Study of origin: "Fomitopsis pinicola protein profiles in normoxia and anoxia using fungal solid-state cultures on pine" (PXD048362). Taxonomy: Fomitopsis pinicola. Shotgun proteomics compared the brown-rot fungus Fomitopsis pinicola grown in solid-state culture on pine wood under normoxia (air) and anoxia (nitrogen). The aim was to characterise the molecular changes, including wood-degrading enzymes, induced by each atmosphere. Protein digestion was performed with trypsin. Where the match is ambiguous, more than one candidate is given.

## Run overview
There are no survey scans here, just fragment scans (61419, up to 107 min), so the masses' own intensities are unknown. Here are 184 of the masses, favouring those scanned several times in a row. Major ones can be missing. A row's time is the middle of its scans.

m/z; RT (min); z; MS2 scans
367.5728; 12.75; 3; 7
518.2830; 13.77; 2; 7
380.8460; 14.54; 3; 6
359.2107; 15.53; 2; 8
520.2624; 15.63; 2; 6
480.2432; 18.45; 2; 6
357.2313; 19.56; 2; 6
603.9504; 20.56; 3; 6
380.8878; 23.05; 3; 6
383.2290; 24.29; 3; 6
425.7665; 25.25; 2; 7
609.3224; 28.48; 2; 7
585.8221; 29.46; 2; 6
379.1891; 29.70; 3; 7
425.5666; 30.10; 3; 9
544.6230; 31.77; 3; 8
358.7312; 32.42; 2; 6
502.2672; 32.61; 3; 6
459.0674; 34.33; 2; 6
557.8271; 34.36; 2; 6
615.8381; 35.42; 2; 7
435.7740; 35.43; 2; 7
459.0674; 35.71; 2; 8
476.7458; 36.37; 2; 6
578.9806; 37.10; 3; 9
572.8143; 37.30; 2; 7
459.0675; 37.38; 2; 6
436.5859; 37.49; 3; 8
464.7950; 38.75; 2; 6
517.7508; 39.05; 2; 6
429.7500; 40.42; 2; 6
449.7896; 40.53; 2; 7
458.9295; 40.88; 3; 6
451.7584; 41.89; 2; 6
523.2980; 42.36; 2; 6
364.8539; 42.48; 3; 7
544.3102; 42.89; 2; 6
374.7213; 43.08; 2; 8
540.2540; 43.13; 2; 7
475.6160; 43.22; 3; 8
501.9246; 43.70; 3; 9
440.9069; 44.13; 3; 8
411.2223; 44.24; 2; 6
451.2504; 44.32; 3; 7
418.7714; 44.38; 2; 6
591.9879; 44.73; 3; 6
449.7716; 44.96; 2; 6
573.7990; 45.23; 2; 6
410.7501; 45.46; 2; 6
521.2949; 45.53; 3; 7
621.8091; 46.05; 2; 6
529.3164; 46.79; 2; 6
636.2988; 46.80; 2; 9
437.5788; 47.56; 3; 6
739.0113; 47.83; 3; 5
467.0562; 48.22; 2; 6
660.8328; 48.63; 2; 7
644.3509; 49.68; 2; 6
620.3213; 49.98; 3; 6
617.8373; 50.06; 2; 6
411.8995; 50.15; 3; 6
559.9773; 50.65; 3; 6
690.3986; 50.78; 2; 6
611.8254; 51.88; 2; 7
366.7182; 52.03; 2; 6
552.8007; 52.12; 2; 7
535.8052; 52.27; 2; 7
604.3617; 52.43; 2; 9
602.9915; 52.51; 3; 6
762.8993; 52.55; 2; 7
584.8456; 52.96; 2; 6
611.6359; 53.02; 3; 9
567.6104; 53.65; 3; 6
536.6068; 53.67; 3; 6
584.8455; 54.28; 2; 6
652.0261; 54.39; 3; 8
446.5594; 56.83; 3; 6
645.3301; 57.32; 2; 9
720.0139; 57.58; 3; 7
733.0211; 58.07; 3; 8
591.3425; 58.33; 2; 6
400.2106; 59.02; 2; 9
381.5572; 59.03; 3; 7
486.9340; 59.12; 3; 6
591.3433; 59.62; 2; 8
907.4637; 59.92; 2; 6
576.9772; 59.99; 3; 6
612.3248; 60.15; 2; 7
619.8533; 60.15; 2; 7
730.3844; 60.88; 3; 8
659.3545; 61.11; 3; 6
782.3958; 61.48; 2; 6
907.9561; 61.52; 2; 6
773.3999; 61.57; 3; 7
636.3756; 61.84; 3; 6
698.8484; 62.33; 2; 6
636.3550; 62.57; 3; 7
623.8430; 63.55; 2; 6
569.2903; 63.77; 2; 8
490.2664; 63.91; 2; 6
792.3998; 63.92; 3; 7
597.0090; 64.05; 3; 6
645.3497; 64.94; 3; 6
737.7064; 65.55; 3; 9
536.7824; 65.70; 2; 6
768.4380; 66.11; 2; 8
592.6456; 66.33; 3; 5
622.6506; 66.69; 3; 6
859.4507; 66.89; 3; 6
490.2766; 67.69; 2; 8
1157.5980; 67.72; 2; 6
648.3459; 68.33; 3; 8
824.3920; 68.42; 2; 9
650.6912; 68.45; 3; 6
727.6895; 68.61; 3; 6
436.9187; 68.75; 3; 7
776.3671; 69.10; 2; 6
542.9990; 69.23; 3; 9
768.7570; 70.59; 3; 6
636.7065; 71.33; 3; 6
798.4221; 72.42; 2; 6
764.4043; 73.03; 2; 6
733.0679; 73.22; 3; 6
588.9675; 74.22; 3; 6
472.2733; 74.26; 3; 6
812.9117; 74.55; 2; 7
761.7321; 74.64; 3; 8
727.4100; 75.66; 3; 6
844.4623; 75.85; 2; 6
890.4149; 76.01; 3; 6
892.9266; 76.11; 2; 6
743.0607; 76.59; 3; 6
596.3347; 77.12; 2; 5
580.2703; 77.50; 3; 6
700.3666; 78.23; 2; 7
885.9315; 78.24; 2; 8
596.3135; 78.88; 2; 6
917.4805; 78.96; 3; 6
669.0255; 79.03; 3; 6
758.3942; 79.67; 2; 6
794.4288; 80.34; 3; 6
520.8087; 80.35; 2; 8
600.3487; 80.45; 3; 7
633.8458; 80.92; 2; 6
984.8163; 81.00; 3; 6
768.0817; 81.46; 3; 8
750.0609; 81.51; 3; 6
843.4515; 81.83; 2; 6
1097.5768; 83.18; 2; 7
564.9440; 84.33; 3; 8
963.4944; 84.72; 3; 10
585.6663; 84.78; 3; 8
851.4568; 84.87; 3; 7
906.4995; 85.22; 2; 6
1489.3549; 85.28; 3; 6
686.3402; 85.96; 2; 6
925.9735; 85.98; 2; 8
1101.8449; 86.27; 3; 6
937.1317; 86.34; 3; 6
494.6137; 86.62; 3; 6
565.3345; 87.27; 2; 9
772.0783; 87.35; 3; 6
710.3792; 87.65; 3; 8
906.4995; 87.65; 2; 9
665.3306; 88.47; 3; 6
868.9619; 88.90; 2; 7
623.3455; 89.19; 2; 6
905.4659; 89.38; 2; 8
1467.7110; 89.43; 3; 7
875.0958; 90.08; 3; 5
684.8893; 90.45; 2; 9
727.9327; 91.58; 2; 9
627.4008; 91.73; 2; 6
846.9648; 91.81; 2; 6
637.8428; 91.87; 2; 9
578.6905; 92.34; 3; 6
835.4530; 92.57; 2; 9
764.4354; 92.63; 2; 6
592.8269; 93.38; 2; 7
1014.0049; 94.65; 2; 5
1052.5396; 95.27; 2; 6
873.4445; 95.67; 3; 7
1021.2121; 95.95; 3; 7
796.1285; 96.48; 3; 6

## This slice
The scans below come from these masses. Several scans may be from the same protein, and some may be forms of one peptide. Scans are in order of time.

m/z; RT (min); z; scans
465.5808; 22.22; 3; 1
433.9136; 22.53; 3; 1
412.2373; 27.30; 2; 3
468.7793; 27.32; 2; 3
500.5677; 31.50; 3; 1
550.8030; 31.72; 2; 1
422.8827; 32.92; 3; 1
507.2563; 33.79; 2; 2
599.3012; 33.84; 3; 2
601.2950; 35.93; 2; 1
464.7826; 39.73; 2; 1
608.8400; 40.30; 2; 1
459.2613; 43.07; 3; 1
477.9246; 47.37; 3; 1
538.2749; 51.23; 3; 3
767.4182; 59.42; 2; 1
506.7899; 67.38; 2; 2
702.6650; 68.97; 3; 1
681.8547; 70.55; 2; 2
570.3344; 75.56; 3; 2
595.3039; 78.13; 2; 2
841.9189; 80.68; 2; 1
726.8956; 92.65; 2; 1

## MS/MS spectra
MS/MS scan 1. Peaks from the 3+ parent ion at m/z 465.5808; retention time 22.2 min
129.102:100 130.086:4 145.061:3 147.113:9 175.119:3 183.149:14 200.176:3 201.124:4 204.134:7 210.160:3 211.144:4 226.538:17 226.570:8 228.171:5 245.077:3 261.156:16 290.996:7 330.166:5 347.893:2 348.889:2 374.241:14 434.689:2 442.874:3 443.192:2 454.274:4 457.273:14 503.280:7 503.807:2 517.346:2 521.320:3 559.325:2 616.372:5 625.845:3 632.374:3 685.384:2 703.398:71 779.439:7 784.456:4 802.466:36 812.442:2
First choice: GSDEVKFDTLRK (90%)
Protein: Coatomer subunit beta (DAEQUDRAFT_722544, A0A165T4B7, Daedalea quercina)
Identified fragments: {"y1-H2O": 129.102, "y1": 147.113, "y6": 779.439, "y1-NH3": 130.086, "y7++": 454.274, "y5": 632.374, "b2": 145.061, "y10++": 625.845, "y8++": 503.807, "y9-H2O++": 559.325, "y4": 517.346}
Probable co-eluting peptide: KVSLELGGK (2+), giving y2 204.134, b2 228.171, y3 261.156, y4 374.241, y5 503.280, y6 616.372, y7 703.398, b8 784.456, y8 802.466

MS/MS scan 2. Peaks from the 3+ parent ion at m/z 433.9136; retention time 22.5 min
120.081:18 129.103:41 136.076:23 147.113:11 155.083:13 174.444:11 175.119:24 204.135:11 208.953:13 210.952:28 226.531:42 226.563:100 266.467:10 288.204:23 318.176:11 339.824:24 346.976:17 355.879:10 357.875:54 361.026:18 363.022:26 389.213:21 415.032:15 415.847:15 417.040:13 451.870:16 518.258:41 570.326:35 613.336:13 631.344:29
First choice: AKAEGIVLEANGK (99%)
Protein: 3-beta hydroxysteroid dehydrogenase/isomerase domain-containing protein (FOMPIDRAFT_1032342, S8DV93, Fomitopsis schrenkii)
Identified fragments: {"y5": 518.258, "y1-H2O": 129.103, "b6": 570.326, "y6": 631.344, "y4": 389.213, "y6-H2O": 613.336, "y3": 318.176, "y2": 204.135, "y1": 147.113}

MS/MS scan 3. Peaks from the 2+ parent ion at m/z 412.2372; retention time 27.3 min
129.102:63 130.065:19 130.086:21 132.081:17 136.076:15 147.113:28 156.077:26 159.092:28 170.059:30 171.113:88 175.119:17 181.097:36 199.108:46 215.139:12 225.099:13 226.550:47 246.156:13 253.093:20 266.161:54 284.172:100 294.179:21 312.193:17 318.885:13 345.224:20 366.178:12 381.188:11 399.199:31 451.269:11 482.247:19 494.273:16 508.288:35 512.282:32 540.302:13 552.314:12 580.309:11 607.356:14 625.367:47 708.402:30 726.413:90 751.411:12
First choice: PTLIDHK (99%)
Protein: glutathione transferase (DAEQUDRAFT_767767, A0A165N8Z9, Daedalea quercina)
Identified fragments: {"y2": 284.172, "y6": 726.413, "a2": 171.113, "y1-H2O": 129.102, "y2-H2O": 266.161, "y5": 625.367, "b2": 199.108, "b2-H2O": 181.097, "y4": 512.282, "y3": 399.199, "y6-H2O": 708.402, "y1": 147.113, "y1-NH3": 130.086, "b3-H2O": 294.179, "DH internal": 253.093, "b3": 312.193, "y4-H2O": 494.273, "y5-H2O": 607.356, "DH-CO internal": 225.099, "b5": 540.302, "IDH internal": 366.178, "TL internal": 215.139, "y3-H2O": 381.188}

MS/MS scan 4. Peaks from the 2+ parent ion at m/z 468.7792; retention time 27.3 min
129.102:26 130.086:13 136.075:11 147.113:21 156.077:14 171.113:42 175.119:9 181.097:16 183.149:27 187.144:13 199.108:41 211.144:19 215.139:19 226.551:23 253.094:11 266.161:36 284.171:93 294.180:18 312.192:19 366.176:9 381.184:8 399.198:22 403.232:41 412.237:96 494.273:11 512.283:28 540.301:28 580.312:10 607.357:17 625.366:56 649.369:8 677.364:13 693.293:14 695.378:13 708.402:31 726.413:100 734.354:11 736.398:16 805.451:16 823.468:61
Compared with scan 3, the neutral mass is about 113.08 Da heavier. The peaks in common include that scan's y1, y2, y3, y4, y5 and y6. Shifted by that mass: scan 3's b2 to 312.192 (b3 here).
First choice: IPTLIDHK (99%)
Protein: glutathione transferase (DAEQUDRAFT_767767, A0A165N8Z9, Daedalea quercina)
Identified fragments: {"y6": 726.413, "y7++": 412.237, "y2": 284.171, "y7": 823.468, "y5": 625.366, "PT-CO internal": 171.113, "y7-H2O++": 403.232, "PT internal": 199.108, "y2-H2O": 266.161, "y6-H2O": 708.402, "y4": 512.283, "PTLID internal": 540.301, "a2": 183.149, "y1-H2O": 129.102, "y3": 399.198, "y1": 147.113, "b2": 211.144, "b3": 312.192, "TL internal": 215.139, "b3-H2O": 294.180, "y5-H2O": 607.357, "PT-H2O internal": 181.097, "y7-H2O": 805.451, "y1-NH3": 130.086, "PTLIDH internal": 677.364, "TL-CO internal": 187.144, "DH internal": 253.094, "y4-H2O": 494.273, "IDH internal": 366.176, "y3-H2O": 381.184}

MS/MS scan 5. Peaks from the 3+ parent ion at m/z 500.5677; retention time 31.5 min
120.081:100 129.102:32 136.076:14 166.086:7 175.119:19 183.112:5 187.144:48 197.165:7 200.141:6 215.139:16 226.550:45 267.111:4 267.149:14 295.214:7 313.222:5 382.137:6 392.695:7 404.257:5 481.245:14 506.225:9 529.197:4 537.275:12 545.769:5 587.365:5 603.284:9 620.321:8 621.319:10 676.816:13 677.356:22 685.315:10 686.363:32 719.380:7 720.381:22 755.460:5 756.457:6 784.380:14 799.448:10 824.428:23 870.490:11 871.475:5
First choice: FFDEHFGTDKTR (99%)
Protein: 3-beta hydroxysteroid dehydrogenase/isomerase domain-containing protein (FOMPIDRAFT_1032342, S8DV93, Fomitopsis schrenkii)
Identified fragments: {"imm(F)": 120.081, "y7": 824.428, "y6": 677.356, "y1": 175.119, "a2": 267.149, "y8++": 481.245, "y11++": 676.816, "y10++": 603.284, "DEH internal": 382.137, "y3": 404.257, "y9++": 545.769}

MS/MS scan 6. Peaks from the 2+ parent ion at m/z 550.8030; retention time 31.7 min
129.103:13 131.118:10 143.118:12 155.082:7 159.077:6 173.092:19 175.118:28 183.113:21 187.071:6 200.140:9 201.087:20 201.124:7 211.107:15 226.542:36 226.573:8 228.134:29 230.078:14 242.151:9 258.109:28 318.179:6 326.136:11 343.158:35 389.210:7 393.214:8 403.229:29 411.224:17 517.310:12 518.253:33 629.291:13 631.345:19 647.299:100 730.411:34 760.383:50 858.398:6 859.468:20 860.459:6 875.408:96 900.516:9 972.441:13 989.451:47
Compared with scan 2, the neutral mass is about 199.13 Da lighter. Recurring here: scan 2's y3, y4, y5 and y6.
First choice: AEGIVLEANGK (99%)
Protein: 3-beta hydroxysteroid dehydrogenase/isomerase domain-containing protein (FOMPIDRAFT_1032342, S8DV93, Fomitopsis schrenkii)
Identified fragments: {"y7": 730.411, "y5": 518.253, "b3": 258.109, "b2": 201.087, "a2": 173.092, "y6": 631.345, "y1-H2O": 129.103, "y9": 900.516, "y4": 389.210, "y3": 318.179}
Probable co-eluting peptide: LNDIEDVER (2+), giving y1 175.118, b2 228.134, y3 403.229, y5 647.299, y6 760.383, y7 875.408, y8 989.451

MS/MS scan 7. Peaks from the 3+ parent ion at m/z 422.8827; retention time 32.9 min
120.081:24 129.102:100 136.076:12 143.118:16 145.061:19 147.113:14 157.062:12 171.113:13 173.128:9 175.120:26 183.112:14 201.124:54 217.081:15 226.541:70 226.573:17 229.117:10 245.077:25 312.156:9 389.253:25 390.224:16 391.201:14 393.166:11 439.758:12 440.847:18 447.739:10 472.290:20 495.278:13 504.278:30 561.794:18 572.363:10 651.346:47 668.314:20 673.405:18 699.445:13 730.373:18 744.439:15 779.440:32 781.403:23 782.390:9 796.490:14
Against scan 1, the neutral mass is about 128.09 Da lighter. The peaks in common include scan 1's b2. Shifted by that mass, divided by the ion's charge: that scan's y4 to 389.253 (y3 here), y5 to 504.278 (y4 here), y6 to 651.346 (y5 here), y7++ to 390.224 (y6++ here), y8++ to 439.758 (y7++ here).
First choice: GSDEVKFDTLR (99%)
Protein: Coatomer subunit beta (DAEQUDRAFT_722544, A0A165T4B7, Daedalea quercina)
Identified fragments: {"y5": 651.346, "y6": 779.440, "y4": 504.278, "y1": 175.120, "y3": 389.253, "imm(F)": 120.081, "b2": 145.061, "y9++": 561.794, "y6++": 390.224, "KFD internal": 391.201, "y8-H2O++": 495.278, "y7++": 439.758}

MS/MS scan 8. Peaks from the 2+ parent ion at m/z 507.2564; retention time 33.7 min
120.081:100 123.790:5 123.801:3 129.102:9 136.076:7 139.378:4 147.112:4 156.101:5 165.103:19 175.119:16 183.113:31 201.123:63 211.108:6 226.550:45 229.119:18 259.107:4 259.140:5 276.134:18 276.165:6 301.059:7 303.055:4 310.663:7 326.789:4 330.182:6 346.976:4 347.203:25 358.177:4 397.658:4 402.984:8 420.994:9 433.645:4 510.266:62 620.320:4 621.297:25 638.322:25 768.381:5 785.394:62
First choice: EVFQYATR (99%)
Protein: Small GTPase-binding protein (FOMPIDRAFT_1023969, S8FFL0, Fomitopsis schrenkii)
Identified fragments: {"imm(F)": 120.081, "a2": 201.123, "y6": 785.394, "y4": 510.266, "y5-NH3": 621.297, "y5": 638.322, "y3": 347.203, "b2": 229.119, "FQ internal": 276.134, "y1": 175.119, "y5-H2O++": 310.663, "imm(Y)": 136.076, "b2-H2O": 211.108, "y2": 276.165, "y3-NH3": 330.182, "y2-NH3": 259.140, "y6-NH3": 768.381, "y5-H2O": 620.320, "b3-H2O": 358.177}

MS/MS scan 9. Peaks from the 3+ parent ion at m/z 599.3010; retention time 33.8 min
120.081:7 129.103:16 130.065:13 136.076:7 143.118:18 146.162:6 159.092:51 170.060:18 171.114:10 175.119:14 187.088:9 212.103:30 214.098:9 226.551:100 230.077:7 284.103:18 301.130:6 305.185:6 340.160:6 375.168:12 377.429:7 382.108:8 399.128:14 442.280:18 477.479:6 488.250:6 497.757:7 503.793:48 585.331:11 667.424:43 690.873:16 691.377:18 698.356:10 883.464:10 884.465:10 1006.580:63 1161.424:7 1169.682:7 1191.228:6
First choice: WNDPNYPGNAPKPAVR (90%)
Protein: 3-beta hydroxysteroid dehydrogenase/isomerase domain-containing protein (FOMPIDRAFT_1032342, S8DV93, Fomitopsis schrenkii)
Identified fragments: {"y10": 1006.580, "imm(W)": 159.092, "y10++": 503.793, "y6": 667.424, "PN internal": 212.103, "b2-NH3": 284.103, "y4": 442.280, "y13++ iso1": 691.377, "AV-CO internal": 143.118, "y13++": 690.873, "y1": 175.119, "b3-NH3": 399.128, "PNY internal": 375.168, "y11++": 585.331, "AV internal": 171.114, "imm(Y)": 136.076, "ND internal": 230.077, "PGNA internal": 340.160, "b2": 301.130}

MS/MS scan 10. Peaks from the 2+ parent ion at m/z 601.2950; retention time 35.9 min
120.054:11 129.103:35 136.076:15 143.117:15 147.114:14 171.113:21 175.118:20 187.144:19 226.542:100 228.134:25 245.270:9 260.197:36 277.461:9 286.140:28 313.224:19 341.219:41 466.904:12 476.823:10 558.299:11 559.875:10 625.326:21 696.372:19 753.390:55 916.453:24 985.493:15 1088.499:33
First choice: IGDYGASTVYR (99%)
Protein: non-specific serine/threonine protein kinase (DAEQUDRAFT_670712, A0A165PZ68, Daedalea quercina)
Identified fragments: {"y7": 753.390, "y10": 1088.499, "b3": 286.140, "y8": 916.453, "b2": 171.113, "y5": 625.326, "y1": 175.118, "y6": 696.372, "imm(Y)": 136.076, "a2": 143.117}

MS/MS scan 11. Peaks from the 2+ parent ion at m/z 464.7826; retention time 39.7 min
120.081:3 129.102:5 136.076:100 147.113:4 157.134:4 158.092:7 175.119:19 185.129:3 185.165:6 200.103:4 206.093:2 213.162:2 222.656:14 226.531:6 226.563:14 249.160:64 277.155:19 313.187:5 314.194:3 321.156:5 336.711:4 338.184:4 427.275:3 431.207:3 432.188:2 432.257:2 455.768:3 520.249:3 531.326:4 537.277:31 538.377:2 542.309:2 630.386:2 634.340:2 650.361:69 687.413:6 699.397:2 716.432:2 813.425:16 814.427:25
First choice: GAIGVVISGR (90%)
Protein: RraA-like protein (FOMPIDRAFT_1027795, S8FTJ2, Fomitopsis schrenkii)
Identified fragments: {"y1": 175.119, "y1-NH3": 158.092, "y7": 687.413, "y5": 531.326, "y6": 630.386, "y4": 432.257}

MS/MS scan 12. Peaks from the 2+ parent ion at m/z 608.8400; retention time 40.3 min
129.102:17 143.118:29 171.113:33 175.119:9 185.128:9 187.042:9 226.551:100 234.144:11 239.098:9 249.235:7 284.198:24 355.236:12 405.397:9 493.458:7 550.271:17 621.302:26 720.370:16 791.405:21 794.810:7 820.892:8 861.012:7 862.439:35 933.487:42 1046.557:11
First choice: AVIAAAVAC[Carbamidomethyl]GVSK (99%)
Protein: 3-beta hydroxysteroid dehydrogenase/isomerase domain-containing protein (FOMPIDRAFT_1032342, S8DV93, Fomitopsis schrenkii)
Identified fragments: {"y10": 933.487, "y9": 862.439, "b2": 171.113, "a2": 143.118, "y6": 621.302, "b3": 284.198, "y8": 791.405, "y1-H2O": 129.102, "y5": 550.271, "y7": 720.370, "b4": 355.236, "y11": 1046.557, "y2": 234.144, "IA internal": 185.128}

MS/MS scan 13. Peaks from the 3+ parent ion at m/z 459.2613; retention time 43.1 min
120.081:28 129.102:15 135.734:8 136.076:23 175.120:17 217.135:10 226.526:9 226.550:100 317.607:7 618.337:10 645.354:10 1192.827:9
First choice: YRLNAIEVEIR (90%)
Protein: Uncharacterized protein (DAEQUDRAFT_729593, A0A165NI17, Daedalea quercina)
Identified fragments: {"imm(Y)": 136.076, "y1": 175.120, "b3++": 217.135, "y5": 645.354, "b5": 618.337}

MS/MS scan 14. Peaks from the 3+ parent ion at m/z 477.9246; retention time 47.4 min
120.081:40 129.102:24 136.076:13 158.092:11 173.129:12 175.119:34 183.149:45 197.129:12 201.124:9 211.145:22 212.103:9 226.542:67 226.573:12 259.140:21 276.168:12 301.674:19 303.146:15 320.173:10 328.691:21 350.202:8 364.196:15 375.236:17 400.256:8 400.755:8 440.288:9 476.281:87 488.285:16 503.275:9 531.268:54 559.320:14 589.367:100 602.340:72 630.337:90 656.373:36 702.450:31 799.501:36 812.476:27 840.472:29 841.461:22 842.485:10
First choice: GKFDQLSPAALER (90%)
Protein: 3-beta hydroxysteroid dehydrogenase/isomerase domain-containing protein (FOMPIDRAFT_1032342, S8DV93, Fomitopsis schrenkii)
Identified fragments: {"imm(F)": 120.081, "y6": 656.373, "y1": 175.119, "y6++": 328.691, "y4": 488.285, "y5": 559.320, "y1-NH3": 158.092, "y6-NH3++": 320.173}
Probable co-eluting peptide: YRPNVPIITVTR (3+), giving y2 276.168, y3 375.236, y4 476.281, b4 531.268, y5 589.367, b5 630.337, y6 702.450, y7 799.501, b7 840.472

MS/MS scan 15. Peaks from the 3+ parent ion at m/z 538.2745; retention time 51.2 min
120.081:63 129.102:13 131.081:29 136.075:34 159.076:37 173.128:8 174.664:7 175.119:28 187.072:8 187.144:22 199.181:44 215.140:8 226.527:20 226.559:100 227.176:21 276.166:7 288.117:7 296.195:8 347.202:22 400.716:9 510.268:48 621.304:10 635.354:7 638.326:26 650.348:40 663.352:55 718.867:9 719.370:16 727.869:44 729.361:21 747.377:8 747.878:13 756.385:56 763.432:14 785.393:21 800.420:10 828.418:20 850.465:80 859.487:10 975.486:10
Against scan 8, this peptide measures about 599.30 Da heavier. Shared peaks include scan 8's y1, y2, y3, y4, y5 and y6. Moved by the same mass: that scan's b2 to 828.418 (b8 here).
First choice: TGEGVREVFQYATR (99%)
Protein: Small GTPase-binding protein (FOMPIDRAFT_1023969, S8FFL0, Fomitopsis schrenkii)
Identified fragments: {"imm(F)": 120.081, "y13++": 756.385, "y11++": 663.352, "y4": 510.268, "y12++": 727.869, "b2": 159.076, "imm(Y)": 136.075, "a2": 131.081, "y1": 175.119, "y5": 638.326, "y3": 347.202, "b7": 729.361, "y6": 785.393, "b8": 828.418, "y13-NH3++": 747.878, "a8": 800.420, "y5-NH3": 621.304, "b9": 975.486, "y12-H2O++": 718.867, "y13-H2O++": 747.377, "GE internal": 187.072, "b3": 288.117, "y2": 276.166}

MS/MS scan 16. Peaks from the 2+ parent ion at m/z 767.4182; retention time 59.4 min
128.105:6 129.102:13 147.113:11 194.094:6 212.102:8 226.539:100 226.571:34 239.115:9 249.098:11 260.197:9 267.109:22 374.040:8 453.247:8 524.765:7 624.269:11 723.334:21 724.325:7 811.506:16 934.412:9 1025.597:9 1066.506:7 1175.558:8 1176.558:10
First choice: HEELDVPNLQVIK (99%)
Protein: 40S ribosomal protein S10 (DAEQUDRAFT_712700, A0A165PAV8, Daedalea quercina)
Identified fragments: {"b2": 267.109, "b6": 723.334, "y7": 811.506, "y1-H2O": 129.102, "b5": 624.269, "y1": 147.113, "b2-H2O": 249.098, "b10 iso1": 1176.558, "a2": 239.115, "y9": 1025.597, "y2": 260.197, "b8": 934.412, "b10": 1175.558, "PNLQ internal": 453.247}

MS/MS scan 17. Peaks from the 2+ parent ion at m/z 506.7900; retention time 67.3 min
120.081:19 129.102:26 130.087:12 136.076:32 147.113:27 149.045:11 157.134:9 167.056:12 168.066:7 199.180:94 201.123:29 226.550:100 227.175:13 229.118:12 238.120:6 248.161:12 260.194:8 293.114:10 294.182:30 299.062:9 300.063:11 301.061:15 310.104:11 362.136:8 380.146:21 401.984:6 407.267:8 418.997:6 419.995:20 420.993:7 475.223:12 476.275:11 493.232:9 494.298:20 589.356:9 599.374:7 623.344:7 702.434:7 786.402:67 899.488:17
First choice: IIYESLFK (99%)
Protein: 40S ribosomal protein S10 (DAEQUDRAFT_712700, A0A165PAV8, Daedalea quercina)
Identified fragments: {"a2": 199.180, "y6": 786.402, "imm(Y)": 136.076, "y2": 294.182, "SL internal": 201.123, "y1": 147.113, "y1-H2O": 129.102, "YES internal": 380.146, "y4": 494.298, "imm(F)": 120.081, "y7": 899.488, "b2": 227.175, "y1-NH3": 130.087, "YE internal": 293.114, "IYES internal": 493.232, "y3": 407.267, "YES-H2O internal": 362.136, "y5": 623.344}

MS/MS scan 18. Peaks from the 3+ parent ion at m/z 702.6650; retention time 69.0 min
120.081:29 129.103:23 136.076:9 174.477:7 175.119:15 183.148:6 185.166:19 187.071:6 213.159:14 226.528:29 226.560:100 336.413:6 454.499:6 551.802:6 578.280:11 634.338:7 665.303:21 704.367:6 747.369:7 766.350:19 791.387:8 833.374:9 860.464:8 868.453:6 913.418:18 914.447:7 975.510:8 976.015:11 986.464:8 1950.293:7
First choice: VLADGTYATETAFTSMSNAR (90%)
Protein: Coatomer subunit beta (DAEQUDRAFT_722544, A0A165T4B7, Daedalea quercina)
Identified fragments: {"imm(F)": 120.081, "y6": 665.303, "y7": 766.350, "a2": 185.166, "y8": 913.418, "y1": 175.119, "b2": 213.159, "imm(Y)": 136.076, "b8": 791.387}

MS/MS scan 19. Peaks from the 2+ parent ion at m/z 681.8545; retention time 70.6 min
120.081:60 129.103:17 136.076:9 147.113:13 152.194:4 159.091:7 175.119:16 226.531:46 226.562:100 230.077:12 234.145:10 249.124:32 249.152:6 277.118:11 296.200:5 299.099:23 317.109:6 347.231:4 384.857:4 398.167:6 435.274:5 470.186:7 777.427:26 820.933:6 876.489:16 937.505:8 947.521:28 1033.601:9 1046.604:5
First choice: NDSVAVFDIVQR (99%)
Protein: 3-beta hydroxysteroid dehydrogenase/isomerase domain-containing protein (FOMPIDRAFT_1032342, S8DV93, Fomitopsis schrenkii)
Identified fragments: {"imm(F)": 120.081, "y8": 947.521, "y6": 777.427, "b3-H2O": 299.099, "y7": 876.489, "y1": 175.119, "b2": 230.077, "b5-NH3": 470.186, "b3": 317.109, "b4-H2O": 398.167, "y9": 1046.604}

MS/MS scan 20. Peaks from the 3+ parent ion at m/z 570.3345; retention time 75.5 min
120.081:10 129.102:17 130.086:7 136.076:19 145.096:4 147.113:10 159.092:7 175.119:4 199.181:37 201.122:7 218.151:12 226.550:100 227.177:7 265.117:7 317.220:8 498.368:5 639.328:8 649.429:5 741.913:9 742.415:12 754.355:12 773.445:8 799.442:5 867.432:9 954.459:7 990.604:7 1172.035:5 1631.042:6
Relative to scan 17, the neutral mass is about 696.42 Da heavier. Shared peaks include that scan's b2 and y1. Moved by the same mass: scan 17's y2 to 990.604 (y9 here).
First choice: IIYESLFKEGVLVAK (90%)
Protein: 40S ribosomal protein S10 (DAEQUDRAFT_712700, A0A165PAV8, Daedalea quercina)
Identified fragments: {"a2": 199.181, "imm(Y)": 136.076, "y1-H2O": 129.102, "y13++ iso1": 742.415, "y2": 218.151, "imm(F)": 120.081, "y1": 147.113, "y13++": 741.913, "y3": 317.220, "y2-NH3": 201.122, "b2": 227.177, "y1-NH3": 130.086, "y9": 990.604}

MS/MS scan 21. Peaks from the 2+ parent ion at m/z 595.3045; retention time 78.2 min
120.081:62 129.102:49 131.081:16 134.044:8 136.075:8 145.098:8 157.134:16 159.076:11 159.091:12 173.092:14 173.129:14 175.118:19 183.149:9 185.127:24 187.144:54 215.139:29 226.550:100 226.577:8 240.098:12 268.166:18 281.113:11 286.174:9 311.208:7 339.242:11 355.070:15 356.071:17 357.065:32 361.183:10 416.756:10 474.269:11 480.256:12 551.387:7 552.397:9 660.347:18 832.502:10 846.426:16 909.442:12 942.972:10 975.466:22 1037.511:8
First choice: TLEWWIADR (99%)
Protein: 3-beta hydroxysteroid dehydrogenase/isomerase domain-containing protein (FOMPIDRAFT_1032342, S8DV93, Fomitopsis schrenkii)
Identified fragments: {"a2": 187.144, "b2": 215.139, "y7": 975.466, "y1": 175.118, "y5": 660.347, "y6": 846.426, "imm(W)": 159.091, "y4": 474.269, "y3": 361.183}

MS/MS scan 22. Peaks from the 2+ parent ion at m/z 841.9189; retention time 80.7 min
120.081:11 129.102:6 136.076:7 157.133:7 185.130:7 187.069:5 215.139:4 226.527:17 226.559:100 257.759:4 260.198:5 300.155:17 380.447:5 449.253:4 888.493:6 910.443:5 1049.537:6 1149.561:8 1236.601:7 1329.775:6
First choice: LADFSTC[Carbamidomethyl]ELSDALIK (90%)
Protein: RraA-like protein (FOMPIDRAFT_1027795, S8FTJ2, Fomitopsis schrenkii)
Identified fragments: {"b3": 300.155, "imm(F)": 120.081, "y10": 1149.561, "b2": 185.130, "y11": 1236.601, "a2": 157.133, "y1-H2O": 129.102, "y8": 888.493, "y2": 260.198}

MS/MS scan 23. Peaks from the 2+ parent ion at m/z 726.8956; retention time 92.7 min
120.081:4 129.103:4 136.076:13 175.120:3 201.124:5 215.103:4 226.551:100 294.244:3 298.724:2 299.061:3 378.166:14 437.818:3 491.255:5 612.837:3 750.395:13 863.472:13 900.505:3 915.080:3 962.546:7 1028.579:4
First choice: DVYLVIGGSGFLGR (90%)
Protein: 3-beta hydroxysteroid dehydrogenase/isomerase domain-containing protein (FOMPIDRAFT_1032342, S8DV93, Fomitopsis schrenkii)
Identified fragments: {"b3": 378.166, "imm(Y)": 136.076, "y8": 750.395, "y9": 863.472, "y10": 962.546, "b4": 491.255, "b2": 215.103, "imm(F)": 120.081, "y1": 175.120}

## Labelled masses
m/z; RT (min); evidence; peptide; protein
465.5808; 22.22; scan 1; GSDEVKFDTLRK; Coatomer subunit beta (A0A165T4B7)
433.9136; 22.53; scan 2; AKAEGIVLEANGK; 3-beta hydroxysteroid dehydrogenase/isomerase domain-containing protein (S8DV93)
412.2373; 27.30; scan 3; PTLIDHK; glutathione transferase (A0A165N8Z9)
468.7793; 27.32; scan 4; IPTLIDHK; glutathione transferase (A0A165N8Z9)
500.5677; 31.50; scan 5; FFDEHFGTDKTR; 3-beta hydroxysteroid dehydrogenase/isomerase domain-containing protein (S8DV93)
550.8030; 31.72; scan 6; AEGIVLEANGK; 3-beta hydroxysteroid dehydrogenase/isomerase domain-containing protein (S8DV93)
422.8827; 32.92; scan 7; GSDEVKFDTLR; Coatomer subunit beta (A0A165T4B7)
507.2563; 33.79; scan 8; EVFQYATR; Small GTPase-binding protein (S8FFL0)
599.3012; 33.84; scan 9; WNDPNYPGNAPKPAVR; 3-beta hydroxysteroid dehydrogenase/isomerase domain-containing protein (S8DV93)
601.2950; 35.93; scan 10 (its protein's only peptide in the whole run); IGDYGASTVYR; non-specific serine/threonine protein kinase (A0A165PZ68) (rests on one peptide)
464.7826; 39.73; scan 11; GAIGVVISGR; RraA-like protein (S8FTJ2)
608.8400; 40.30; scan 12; AVIAAAVAC[Carbamidomethyl]GVSK; 3-beta hydroxysteroid dehydrogenase/isomerase domain-containing protein (S8DV93)
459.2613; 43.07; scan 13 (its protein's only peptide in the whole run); YRLNAIEVEIR; Uncharacterized protein (A0A165NI17) (rests on one peptide)
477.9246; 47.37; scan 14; GKFDQLSPAALER; 3-beta hydroxysteroid dehydrogenase/isomerase domain-containing protein (S8DV93)
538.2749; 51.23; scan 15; TGEGVREVFQYATR; Small GTPase-binding protein (S8FFL0)
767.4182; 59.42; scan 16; HEELDVPNLQVIK; 40S ribosomal protein S10 (A0A165PAV8)
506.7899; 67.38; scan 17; IIYESLFK; 40S ribosomal protein S10 (A0A165PAV8)
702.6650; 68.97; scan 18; VLADGTYATETAFTSMSNAR; Coatomer subunit beta (A0A165T4B7)
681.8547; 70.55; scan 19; NDSVAVFDIVQR; 3-beta hydroxysteroid dehydrogenase/isomerase domain-containing protein (S8DV93)
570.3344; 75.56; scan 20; IIYESLFKEGVLVAK; 40S ribosomal protein S10 (A0A165PAV8)
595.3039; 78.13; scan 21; TLEWWIADR; 3-beta hydroxysteroid dehydrogenase/isomerase domain-containing protein (S8DV93)
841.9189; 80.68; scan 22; LADFSTC[Carbamidomethyl]ELSDALIK; RraA-like protein (S8FTJ2)
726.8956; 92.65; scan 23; DVYLVIGGSGFLGR; 3-beta hydroxysteroid dehydrogenase/isomerase domain-containing protein (S8DV93)

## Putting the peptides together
- Scans 1, 7 and 18: 3 peptides of Coatomer subunit beta (DAEQUDRAFT_722544, A0A165T4B7, Daedalea quercina). These scans cover residues 32-43 and 523-542 of its 957 residues.
- Scans 2, 5, 6, 9, 12, 14, 19, 21 and 23: 9 peptides of 3-beta hydroxysteroid dehydrogenase/isomerase domain-containing protein (FOMPIDRAFT_1032342, S8DV93, Fomitopsis schrenkii). These scans cover residues 7-20, 30-41, 96-108, 146-158, 278-306, 339-350 and 419-427 of its 433 residues.
- Scans 3 and 4: 2 peptides of glutathione transferase (DAEQUDRAFT_767767, A0A165N8Z9, Daedalea quercina). These scans cover residues 58-65 of its 224 residues.
- Scans 8 and 15: 2 peptides of Small GTPase-binding protein (FOMPIDRAFT_1023969, S8FFL0, Fomitopsis schrenkii). These scans cover residues 163-176 of its 194 residues.
- Scans 11 and 22: 2 peptides of RraA-like protein (FOMPIDRAFT_1027795, S8FTJ2, Fomitopsis schrenkii). These scans cover residues 10-24 and 109-118 of its 234 residues.
- Scans 16, 17 and 20: 3 peptides of 40S ribosomal protein S10 (DAEQUDRAFT_712700, A0A165PAV8, Daedalea quercina). These scans cover residues 10-24 and 32-44 of its 145 residues.